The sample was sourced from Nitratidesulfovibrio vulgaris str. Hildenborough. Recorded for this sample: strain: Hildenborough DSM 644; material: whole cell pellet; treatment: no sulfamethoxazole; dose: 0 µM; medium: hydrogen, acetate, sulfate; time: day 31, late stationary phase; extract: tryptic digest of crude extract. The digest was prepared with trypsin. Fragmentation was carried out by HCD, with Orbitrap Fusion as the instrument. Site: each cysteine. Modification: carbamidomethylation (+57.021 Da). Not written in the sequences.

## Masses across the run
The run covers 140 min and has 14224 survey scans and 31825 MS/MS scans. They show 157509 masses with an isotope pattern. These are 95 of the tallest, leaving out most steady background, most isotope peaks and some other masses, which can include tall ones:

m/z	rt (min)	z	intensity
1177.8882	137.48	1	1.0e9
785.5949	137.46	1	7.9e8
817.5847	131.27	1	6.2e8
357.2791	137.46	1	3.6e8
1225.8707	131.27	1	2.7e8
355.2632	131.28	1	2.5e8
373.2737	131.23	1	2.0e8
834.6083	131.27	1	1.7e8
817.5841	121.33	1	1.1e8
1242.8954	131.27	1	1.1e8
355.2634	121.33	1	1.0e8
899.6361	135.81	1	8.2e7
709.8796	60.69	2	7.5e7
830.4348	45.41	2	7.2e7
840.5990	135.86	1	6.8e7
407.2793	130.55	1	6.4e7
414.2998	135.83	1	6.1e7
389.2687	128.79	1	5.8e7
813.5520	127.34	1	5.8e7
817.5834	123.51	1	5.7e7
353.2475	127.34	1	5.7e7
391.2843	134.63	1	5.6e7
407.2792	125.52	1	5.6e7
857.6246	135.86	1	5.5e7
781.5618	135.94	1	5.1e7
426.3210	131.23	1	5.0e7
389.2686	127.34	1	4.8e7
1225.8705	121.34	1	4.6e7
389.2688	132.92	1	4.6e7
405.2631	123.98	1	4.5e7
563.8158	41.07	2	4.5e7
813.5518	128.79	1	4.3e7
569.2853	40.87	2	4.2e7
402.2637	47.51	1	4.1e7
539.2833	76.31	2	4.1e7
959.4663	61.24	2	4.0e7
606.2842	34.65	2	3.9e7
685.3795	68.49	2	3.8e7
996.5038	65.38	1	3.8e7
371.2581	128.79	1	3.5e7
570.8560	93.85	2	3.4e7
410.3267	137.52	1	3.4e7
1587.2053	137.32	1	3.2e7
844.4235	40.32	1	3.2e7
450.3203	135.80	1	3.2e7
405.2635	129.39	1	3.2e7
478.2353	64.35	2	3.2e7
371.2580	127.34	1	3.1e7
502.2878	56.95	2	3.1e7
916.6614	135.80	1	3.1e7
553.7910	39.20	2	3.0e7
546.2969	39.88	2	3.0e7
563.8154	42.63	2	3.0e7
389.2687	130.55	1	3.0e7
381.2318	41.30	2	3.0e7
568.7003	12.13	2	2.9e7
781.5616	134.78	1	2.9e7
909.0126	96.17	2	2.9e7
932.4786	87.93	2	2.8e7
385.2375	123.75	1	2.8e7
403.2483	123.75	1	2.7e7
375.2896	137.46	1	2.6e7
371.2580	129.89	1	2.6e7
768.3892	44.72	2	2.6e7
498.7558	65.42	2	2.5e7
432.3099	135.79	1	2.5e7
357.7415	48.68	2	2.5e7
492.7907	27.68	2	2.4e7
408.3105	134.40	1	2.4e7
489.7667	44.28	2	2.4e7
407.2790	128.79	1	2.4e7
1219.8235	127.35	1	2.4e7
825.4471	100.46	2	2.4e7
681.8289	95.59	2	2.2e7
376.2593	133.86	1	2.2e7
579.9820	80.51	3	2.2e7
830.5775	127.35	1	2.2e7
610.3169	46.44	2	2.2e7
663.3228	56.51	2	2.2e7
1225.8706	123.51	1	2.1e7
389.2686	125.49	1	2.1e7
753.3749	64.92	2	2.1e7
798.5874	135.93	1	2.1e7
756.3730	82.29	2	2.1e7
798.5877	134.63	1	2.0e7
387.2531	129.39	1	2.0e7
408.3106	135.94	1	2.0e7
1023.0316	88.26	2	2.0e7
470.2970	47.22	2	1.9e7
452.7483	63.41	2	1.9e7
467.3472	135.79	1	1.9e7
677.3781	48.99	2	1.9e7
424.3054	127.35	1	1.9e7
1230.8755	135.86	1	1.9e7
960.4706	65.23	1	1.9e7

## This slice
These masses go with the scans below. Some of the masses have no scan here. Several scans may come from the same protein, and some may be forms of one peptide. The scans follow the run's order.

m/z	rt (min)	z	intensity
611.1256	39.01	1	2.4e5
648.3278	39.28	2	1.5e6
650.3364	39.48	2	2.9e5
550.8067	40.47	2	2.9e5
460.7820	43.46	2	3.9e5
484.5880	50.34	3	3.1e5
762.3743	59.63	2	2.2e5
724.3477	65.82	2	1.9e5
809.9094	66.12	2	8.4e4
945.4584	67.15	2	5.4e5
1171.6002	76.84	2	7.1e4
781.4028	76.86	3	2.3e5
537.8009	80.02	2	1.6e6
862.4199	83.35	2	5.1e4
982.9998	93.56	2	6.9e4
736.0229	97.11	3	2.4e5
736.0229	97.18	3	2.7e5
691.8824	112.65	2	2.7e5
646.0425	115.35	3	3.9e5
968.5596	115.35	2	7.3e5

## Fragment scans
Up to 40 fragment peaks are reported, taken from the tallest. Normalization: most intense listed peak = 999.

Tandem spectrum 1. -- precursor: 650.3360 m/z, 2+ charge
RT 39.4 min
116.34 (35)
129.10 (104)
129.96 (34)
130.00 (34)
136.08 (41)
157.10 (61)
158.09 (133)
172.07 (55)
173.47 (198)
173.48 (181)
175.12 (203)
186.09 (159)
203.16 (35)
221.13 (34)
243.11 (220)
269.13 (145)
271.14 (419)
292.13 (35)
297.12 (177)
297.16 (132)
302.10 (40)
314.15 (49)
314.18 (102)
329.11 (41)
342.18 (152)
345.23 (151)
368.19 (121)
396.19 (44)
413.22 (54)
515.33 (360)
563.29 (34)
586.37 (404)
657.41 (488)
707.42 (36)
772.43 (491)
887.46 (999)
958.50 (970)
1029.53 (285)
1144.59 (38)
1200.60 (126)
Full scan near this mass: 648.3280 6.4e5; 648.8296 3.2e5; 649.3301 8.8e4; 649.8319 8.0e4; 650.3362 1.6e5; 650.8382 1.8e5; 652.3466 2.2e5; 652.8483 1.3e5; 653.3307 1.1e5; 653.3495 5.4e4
Interpretation: VGNAADDAAGLAVR (prob. 0.99)
Matched peaks: 129.10: a2, 157.10: b2, 158.09: y1-NH3, 172.07: int. GN, 175.12: y1, 186.09: int. NA, 243.11: int. GNA, 271.14: b3, 302.10: int. ADD, 314.15: int. GNAA, 314.18: a4, 342.18: b4, 345.23: y3, 396.19: b5-NH3, 413.22: b5, 515.33: y5, 563.29: y12-H2O²⁺, 586.37: y6, 657.41: y7, 772.43: y8, 887.46: y9, 958.50: y10, 1029.53: y11, 1200.60: y13

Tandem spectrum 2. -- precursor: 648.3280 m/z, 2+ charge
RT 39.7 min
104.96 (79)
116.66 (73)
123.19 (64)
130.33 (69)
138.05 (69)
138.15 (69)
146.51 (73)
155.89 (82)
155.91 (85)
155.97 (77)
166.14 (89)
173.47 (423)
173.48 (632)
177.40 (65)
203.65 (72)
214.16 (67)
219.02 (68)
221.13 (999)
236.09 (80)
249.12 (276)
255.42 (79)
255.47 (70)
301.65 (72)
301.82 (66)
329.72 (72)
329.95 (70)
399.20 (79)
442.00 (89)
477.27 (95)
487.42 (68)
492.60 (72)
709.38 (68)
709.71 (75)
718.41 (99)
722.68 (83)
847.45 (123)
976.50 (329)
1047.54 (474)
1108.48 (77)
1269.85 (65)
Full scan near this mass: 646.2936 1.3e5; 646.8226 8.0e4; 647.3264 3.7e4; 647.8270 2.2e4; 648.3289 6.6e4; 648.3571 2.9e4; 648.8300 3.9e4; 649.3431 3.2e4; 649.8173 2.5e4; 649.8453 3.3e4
Interpretation: TFAEELQTQTK (prob. 0.99)
Matched peaks: 221.13: a2, 249.12: b2, 477.27: y4, 718.41: y6, 847.45: y7, 976.50: y8, 1047.54: y9

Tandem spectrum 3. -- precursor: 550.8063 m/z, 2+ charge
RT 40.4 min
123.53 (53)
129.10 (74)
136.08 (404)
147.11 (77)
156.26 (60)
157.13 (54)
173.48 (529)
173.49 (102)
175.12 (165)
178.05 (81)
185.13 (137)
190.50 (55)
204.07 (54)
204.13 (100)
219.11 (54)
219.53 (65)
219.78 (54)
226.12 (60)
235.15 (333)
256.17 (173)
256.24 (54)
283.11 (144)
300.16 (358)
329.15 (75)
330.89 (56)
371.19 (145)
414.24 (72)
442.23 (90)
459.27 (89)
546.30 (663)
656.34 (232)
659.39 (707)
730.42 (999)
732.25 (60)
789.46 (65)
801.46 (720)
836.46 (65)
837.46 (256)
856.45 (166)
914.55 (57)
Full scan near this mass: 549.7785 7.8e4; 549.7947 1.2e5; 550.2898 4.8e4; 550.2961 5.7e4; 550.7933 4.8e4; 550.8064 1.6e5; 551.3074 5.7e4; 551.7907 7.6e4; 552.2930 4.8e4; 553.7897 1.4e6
Interpretation: ADIAALSQGVR (prob. 0.99)
Matched peaks: 157.13: int. IA-CO, 175.12: y1, 185.13: int. IA, 256.17: int. IAA, 300.16: b3, 371.19: b4, 414.24: a5, 442.23: b5, 459.27: y4, 546.30: y5, 659.39: y6, 730.42: y7, 801.46: y8, 914.55: y9

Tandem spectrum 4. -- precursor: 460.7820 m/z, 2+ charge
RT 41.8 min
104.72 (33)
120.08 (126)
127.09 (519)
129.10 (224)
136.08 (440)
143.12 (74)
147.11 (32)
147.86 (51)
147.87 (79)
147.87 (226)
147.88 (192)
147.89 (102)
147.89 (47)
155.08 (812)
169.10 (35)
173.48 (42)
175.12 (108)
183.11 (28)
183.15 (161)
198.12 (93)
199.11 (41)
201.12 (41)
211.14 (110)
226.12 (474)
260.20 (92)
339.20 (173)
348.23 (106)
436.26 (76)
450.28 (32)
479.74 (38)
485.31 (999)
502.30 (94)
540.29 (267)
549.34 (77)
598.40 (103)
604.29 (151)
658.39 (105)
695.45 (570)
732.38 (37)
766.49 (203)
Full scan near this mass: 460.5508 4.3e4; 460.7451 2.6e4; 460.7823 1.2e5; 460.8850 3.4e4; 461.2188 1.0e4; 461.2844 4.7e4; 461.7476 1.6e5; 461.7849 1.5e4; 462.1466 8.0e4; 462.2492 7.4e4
Interpretation: GPAPLPQLK (prob. 0.99)
Matched peaks: 127.09: a2, 129.10: y1-H2O, 147.11: y1, 155.08: b2, 169.10: int. PA, 183.15: int. PL-CO, 198.12: a3, 211.14: int. PL, 226.12: b3, 260.20: y2, 339.20: int. LPQ, 348.23: y6²⁺, 436.26: b5, 485.31: y4, 549.34: int. PLPQL, 598.40: y5, 695.45: y6, 766.49: y7

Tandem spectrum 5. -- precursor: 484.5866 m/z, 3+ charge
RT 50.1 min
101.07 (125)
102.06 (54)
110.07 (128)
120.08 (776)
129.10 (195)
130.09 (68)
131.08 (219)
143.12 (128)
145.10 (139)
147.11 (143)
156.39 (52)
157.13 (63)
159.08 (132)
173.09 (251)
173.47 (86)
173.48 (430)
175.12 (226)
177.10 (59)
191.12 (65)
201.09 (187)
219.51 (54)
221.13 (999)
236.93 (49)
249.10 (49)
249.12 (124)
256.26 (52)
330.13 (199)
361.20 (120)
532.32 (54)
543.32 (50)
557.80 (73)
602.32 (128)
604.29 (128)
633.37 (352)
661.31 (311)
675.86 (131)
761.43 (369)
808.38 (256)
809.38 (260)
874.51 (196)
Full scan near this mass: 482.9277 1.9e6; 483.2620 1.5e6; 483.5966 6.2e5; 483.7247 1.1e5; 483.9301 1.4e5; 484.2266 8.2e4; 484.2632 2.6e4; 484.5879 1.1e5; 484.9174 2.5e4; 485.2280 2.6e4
Relative to scan 2, this peptide measures about 156.10 Da heavier. Shared peaks include scan 2's b2. Moved by the same mass: that scan's y4 to 633.37 (y5 here), y6 to 874.51 (y7 here).
Interpretation: TFAEELQTQTKR (prob. 0.99)
Matched peaks: 101.07: imm Q, 102.06: imm E, 120.08: imm F, 173.09: int. AE-CO, 175.12: y1, 201.09: int. AE, 221.13: a2, 249.12: b2, 330.13: int. AEE, 532.32: y4, 557.80: y9-H2O²⁺, 602.32: y10²⁺, 633.37: y5, 675.86: y11²⁺, 761.43: y6, 874.51: y7

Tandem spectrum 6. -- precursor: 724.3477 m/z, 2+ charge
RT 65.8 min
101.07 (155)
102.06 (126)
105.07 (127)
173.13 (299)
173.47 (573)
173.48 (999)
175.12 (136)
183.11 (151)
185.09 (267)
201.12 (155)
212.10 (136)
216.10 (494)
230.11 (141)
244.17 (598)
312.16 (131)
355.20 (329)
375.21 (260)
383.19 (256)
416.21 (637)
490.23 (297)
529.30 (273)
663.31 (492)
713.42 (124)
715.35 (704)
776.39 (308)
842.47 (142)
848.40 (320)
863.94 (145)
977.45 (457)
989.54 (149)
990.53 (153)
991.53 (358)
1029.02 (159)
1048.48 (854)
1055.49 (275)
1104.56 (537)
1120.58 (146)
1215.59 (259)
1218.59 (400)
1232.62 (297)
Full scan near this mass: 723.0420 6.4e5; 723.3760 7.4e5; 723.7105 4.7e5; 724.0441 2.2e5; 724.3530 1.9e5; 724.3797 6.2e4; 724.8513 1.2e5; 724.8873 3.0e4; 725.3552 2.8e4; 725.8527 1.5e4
Interpretation: QTGLAENMLDMPK (prob. 0.99)
Matched peaks: 101.07: a1, 102.06: imm E, 212.10: b2-H2O, 230.11: b2, 244.17: y2, 375.21: y3, 383.19: b4-NH3, 490.23: y4, 715.35: prec-H2O²⁺, 848.40: y7, 977.45: y8, 1048.48: y9, 1055.49: b10-H2O, 1218.59: y11

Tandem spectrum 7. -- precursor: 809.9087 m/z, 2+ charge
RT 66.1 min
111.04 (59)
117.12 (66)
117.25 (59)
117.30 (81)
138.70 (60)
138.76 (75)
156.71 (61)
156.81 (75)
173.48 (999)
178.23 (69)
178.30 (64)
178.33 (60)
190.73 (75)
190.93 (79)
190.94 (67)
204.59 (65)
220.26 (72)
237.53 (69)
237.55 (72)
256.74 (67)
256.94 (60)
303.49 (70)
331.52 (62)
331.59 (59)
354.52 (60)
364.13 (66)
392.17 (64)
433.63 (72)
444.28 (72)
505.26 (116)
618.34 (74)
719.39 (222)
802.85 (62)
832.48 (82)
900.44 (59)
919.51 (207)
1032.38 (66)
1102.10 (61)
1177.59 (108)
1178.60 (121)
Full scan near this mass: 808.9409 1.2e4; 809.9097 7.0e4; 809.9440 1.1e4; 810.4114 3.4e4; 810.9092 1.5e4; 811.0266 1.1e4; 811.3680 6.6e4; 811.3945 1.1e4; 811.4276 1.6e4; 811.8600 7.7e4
Interpretation: ELAQEESLTILCGR (prob. 0.99)
Matched peaks: 392.17: y3, 505.26: y4, 618.34: y5, 719.39: y6, 832.48: y7, 900.44: b8, 919.51: y8, 1177.59: y10, 1178.60: y10+i

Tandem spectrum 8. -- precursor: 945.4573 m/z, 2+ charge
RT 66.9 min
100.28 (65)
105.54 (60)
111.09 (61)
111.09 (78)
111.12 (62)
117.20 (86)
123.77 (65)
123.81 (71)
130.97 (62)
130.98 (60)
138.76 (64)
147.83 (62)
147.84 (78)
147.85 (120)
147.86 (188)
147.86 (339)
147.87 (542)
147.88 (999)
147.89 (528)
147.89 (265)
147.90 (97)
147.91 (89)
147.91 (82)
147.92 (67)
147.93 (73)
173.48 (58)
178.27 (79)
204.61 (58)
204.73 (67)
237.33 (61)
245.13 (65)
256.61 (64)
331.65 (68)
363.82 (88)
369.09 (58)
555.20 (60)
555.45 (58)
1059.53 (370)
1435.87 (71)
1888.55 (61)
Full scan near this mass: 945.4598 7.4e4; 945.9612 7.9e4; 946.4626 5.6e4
Interpretation: MLLAADSEPDMAGNVVTR (prob. 0.60)
Matched peaks: 245.13: b2, 1059.53: y10

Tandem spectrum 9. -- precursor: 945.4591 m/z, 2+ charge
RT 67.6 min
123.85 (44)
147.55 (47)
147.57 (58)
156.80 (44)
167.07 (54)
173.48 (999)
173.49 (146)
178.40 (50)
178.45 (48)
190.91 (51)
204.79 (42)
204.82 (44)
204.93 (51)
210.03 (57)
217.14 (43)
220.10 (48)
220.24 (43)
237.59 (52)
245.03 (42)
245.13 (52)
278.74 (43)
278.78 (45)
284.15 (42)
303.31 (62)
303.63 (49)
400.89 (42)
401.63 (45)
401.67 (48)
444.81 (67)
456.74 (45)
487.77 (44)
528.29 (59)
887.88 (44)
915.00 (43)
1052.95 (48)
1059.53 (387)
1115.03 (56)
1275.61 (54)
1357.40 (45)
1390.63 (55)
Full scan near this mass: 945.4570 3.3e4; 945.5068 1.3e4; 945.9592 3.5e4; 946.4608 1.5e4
Interpretation: MLLAADSEPDMAGNVVTR (prob. 0.60)
Matched peaks: 217.14: a2, 245.13: b2, 1059.53: y10, 1275.61: y12, 1390.63: y13

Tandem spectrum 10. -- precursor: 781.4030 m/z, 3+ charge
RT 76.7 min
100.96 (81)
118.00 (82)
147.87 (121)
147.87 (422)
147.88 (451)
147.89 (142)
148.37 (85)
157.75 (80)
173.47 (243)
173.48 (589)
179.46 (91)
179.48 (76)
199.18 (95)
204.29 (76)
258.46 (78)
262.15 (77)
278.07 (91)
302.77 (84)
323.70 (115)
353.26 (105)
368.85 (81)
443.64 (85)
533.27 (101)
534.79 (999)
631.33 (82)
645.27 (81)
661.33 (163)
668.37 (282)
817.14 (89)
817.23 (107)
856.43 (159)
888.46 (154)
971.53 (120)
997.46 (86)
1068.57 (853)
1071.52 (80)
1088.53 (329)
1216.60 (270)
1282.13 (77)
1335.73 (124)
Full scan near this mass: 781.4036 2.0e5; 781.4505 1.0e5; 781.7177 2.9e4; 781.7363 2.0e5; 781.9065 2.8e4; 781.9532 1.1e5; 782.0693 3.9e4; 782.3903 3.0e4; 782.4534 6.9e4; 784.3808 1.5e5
Interpretation: LENTISNLQIQAENLQAAESR (prob. 0.90)
Matched peaks: 262.15: y2, 533.27: y5, 661.33: y6, 888.46: y8, 1071.52: y10-NH3, 1088.53: y10, 1216.60: y11

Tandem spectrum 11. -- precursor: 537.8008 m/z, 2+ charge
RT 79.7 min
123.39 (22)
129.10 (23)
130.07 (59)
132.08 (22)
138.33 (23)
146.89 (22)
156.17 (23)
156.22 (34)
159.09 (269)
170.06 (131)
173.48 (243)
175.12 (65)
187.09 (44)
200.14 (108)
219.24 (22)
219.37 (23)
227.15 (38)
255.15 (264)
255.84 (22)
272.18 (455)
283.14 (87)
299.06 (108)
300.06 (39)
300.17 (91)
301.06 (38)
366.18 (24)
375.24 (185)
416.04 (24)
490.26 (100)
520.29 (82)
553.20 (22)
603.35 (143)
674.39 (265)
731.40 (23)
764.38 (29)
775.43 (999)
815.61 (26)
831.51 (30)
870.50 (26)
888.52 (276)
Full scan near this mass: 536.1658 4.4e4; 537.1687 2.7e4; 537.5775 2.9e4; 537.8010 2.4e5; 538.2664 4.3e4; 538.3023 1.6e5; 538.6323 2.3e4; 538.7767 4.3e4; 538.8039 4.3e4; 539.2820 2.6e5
Interpretation: WLTALDLSR (prob. 0.99)
Matched peaks: 159.09: imm W, 175.12: y1, 272.18: a2, 300.17: b2, 375.24: y3, 490.26: y4, 603.35: y5, 674.39: y6, 775.43: y7, 870.50: y8-H2O, 888.52: y8

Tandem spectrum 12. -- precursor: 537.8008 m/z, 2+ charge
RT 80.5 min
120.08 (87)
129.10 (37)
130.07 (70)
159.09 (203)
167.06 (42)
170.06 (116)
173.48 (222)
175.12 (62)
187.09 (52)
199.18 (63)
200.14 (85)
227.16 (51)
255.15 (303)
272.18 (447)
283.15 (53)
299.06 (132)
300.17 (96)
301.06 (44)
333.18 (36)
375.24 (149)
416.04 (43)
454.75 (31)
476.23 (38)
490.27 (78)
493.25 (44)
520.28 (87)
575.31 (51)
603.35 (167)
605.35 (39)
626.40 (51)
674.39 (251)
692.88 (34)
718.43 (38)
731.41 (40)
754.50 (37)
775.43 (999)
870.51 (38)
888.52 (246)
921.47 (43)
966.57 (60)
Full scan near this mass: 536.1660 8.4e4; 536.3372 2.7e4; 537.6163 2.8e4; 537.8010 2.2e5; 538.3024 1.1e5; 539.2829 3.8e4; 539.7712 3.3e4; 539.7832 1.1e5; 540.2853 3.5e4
Same precursor as scan 11. Recurring here: that scan's b2, y1, y3, y4, y5, y6, y7 and y8.
Interpretation: WLTALDLSR (prob. 0.99)
Matched peaks: 159.09: imm W, 175.12: y1, 272.18: a2, 300.17: b2, 375.24: y3, 490.27: y4, 603.35: y5, 674.39: y6, 775.43: y7, 870.51: y8-H2O, 888.52: y8

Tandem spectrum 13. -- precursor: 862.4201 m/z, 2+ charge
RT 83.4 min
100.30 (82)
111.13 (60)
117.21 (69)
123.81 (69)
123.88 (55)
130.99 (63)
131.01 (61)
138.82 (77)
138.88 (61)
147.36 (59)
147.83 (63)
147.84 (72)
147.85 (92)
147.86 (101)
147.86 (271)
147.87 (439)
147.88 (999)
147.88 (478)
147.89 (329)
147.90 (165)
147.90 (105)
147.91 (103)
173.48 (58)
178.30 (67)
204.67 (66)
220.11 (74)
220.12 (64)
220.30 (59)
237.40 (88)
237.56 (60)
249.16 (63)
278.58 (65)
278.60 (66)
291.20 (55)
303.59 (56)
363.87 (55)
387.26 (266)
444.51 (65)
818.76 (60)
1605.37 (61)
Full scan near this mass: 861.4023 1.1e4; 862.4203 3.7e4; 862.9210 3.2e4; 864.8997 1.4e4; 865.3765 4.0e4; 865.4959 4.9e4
Interpretation: no peptide assigned

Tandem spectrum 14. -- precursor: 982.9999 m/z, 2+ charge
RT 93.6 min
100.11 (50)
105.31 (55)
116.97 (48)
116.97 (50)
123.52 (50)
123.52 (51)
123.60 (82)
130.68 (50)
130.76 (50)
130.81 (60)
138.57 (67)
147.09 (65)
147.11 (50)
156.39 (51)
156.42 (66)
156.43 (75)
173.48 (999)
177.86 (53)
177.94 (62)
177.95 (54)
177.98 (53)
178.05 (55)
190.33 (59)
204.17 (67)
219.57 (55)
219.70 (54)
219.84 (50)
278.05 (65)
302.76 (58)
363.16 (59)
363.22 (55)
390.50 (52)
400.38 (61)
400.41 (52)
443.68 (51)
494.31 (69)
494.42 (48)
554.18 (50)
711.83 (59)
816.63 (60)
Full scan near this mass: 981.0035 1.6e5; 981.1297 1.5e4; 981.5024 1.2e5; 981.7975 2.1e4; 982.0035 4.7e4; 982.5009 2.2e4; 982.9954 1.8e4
Interpretation: not identified

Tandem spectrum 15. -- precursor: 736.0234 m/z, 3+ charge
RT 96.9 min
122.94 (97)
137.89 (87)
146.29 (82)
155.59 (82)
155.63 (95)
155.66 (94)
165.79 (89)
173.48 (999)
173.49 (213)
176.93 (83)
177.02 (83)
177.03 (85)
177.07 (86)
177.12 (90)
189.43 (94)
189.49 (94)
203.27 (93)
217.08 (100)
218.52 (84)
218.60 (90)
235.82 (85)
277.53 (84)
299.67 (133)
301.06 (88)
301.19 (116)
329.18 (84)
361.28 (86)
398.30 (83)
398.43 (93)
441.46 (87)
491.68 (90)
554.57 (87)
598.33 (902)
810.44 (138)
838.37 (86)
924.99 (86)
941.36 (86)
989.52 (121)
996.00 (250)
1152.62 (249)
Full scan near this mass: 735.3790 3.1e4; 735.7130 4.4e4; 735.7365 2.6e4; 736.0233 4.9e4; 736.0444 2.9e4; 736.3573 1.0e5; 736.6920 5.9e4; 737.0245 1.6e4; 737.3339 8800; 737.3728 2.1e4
Interpretation: SEGGDEGATHIPTGWIPGTPAR (prob. 0.60)
Matched peaks: 217.08: b2, 299.67: y6²⁺, 598.33: y6, 941.36: b10, 1152.62: y11

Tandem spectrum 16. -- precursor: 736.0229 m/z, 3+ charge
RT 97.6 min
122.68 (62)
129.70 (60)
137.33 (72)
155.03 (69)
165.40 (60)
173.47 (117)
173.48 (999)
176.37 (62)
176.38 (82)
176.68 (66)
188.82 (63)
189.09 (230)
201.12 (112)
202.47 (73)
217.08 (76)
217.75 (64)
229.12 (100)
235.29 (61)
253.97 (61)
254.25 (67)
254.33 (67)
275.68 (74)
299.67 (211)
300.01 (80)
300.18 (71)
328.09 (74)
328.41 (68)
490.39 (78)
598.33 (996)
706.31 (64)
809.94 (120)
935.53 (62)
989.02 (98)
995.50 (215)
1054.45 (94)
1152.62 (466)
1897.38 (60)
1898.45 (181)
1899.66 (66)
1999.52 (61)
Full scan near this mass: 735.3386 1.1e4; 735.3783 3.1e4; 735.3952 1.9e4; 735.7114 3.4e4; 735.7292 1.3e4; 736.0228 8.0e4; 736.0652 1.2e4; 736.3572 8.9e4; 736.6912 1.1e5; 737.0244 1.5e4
Interpretation: SEGGDEGATHIPTGWIPGTPAR (prob. 0.60)
Matched peaks: 189.09: a2, 217.08: b2, 299.67: y6²⁺, 598.33: y6, 995.50: y20²⁺, 1054.45: b11, 1152.62: y11

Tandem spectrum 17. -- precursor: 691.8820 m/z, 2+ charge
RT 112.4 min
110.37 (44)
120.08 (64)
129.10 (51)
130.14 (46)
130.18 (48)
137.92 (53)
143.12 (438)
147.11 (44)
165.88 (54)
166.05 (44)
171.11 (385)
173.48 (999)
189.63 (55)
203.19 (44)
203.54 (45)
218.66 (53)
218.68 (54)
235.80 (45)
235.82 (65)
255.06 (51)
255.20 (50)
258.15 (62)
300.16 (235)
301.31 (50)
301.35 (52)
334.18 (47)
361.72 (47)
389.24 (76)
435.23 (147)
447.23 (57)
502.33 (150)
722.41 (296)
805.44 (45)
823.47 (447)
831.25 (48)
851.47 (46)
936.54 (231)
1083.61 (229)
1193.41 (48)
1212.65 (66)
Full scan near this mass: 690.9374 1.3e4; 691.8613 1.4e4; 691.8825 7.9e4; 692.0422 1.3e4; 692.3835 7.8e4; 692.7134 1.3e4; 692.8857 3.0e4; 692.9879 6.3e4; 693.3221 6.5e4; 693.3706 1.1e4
Interpretation: GLEFLTGYLIEK (prob. 0.99)
Matched peaks: 120.08: imm F, 129.10: y1-H2O, 143.12: a2, 147.11: y1, 171.11: b2, 258.15: y2-H2O, 300.16: b3, 334.18: int. GYL, 389.24: y3, 435.23: int. LTGY, 447.23: b4, 502.33: y4, 722.41: y6, 805.44: y7-H2O, 823.47: y7, 936.54: y8, 1083.61: y9, 1212.65: y10

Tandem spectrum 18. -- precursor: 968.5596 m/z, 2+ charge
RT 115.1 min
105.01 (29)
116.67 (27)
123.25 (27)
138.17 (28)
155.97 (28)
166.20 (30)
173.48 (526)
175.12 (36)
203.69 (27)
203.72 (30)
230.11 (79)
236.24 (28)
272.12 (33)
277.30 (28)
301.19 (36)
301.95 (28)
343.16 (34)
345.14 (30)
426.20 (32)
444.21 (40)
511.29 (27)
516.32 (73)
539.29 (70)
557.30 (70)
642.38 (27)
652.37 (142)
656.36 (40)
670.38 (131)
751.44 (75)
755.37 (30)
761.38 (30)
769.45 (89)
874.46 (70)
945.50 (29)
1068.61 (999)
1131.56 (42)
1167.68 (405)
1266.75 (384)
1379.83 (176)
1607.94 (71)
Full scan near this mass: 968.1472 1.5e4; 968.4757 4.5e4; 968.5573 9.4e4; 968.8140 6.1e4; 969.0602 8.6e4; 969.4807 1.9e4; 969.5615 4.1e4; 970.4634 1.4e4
Interpretation: TAGVDLLVVPQVIDLVER (prob. 0.99)
Matched peaks: 175.12: y1, 230.11: b3, 272.12: int. GVD, 343.16: int. AGVD, 426.20: b5-H2O, 444.21: b5, 516.32: y4, 539.29: b6-H2O, 557.30: b6, 642.38: a7, 652.37: b7-H2O, 670.38: b7, 751.44: b8-H2O, 769.45: b8, 1068.61: y9, 1167.68: y10, 1266.75: y11, 1379.83: y12, 1607.94: y14

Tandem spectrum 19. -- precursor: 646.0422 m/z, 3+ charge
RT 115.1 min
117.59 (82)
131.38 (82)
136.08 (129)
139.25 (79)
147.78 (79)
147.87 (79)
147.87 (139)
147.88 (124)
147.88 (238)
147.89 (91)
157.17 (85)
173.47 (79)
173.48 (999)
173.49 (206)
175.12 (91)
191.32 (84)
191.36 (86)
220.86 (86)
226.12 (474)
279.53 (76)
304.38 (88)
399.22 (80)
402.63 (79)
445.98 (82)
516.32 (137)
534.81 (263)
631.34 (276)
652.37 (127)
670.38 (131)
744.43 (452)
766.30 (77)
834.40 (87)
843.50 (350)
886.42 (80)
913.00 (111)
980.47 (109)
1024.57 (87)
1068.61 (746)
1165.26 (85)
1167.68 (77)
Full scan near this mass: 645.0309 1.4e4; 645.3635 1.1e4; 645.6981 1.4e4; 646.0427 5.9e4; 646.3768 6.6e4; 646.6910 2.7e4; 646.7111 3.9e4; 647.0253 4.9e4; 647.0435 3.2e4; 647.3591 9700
The same neutral mass as scan 18, at another charge and at about the same time. Recurring here: that scan's b7, y1, y4, y9 and y10.
Interpretation: TAGVDLLVVPQVIDLVER (prob. 0.90)
Matched peaks: 175.12: y1, 516.32: y4, 534.81: y9²⁺, 631.34: y5, 652.37: b7-H2O, 670.38: b7, 744.43: y6, 843.50: y7, 1068.61: y9, 1167.68: y10

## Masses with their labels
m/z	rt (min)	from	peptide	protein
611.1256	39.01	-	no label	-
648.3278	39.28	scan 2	TFAEELQTQTK	Lipoprotein, putative (Q72D90)
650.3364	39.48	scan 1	VGNAADDAAGLAVR	Flagellin (Q72AB5)
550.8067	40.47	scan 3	ADIAALSQGVR	Flagellin (Q72AB5)
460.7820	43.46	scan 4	GPAPLPQLK	Lipoprotein, putative (Q72D90)
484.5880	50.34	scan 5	TFAEELQTQTKR	Lipoprotein, putative (Q72D90)
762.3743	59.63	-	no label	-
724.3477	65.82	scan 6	QTGLAENMLDMPK	Lipoprotein, putative (Q72D90)
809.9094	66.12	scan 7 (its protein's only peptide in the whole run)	ELAQEESLTILCGR	trmD (rests on one peptide)
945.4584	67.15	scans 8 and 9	MLLAADSEPDMAGNVVTR (uncertain)	TerC family protein (Q72EL1), if the peptide is right
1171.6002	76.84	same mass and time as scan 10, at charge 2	LENTISNLQIQAENLQAAESR	Flagellin (Q72AB5)
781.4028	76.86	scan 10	LENTISNLQIQAENLQAAESR	Flagellin (Q72AB5)
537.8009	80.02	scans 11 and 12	WLTALDLSR	Lipoprotein, putative (Q72D90)
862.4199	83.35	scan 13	no label	-
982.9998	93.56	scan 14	no label	-
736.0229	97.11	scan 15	SEGGDEGATHIPTGWIPGTPAR (uncertain)	TerC family protein (Q72EL1), if the peptide is right
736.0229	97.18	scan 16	SEGGDEGATHIPTGWIPGTPAR (uncertain)	TerC family protein (Q72EL1), if the peptide is right
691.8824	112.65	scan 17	GLEFLTGYLIEK	TerC family protein (Q72EL1)
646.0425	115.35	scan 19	TAGVDLLVVPQVIDLVER	Lipoprotein, putative (Q72D90)
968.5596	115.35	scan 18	TAGVDLLVVPQVIDLVER	Lipoprotein, putative (Q72D90)

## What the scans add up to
- Scans 1, 3 and 10: 3 peptides of Flagellin (DVU_2082, Q72AB5). These scans cover residues 38-51, 56-66 and 234-254 of its 297 residues.
- Scans 2, 4, 5, 6, 11, 12, 18 and 19: 6 peptides of Lipoprotein, putative (DVU_1039, Q72D90). These scans cover residues 28-36, 74-85, 119-136, 173-185 and 193-201 of its 213 residues.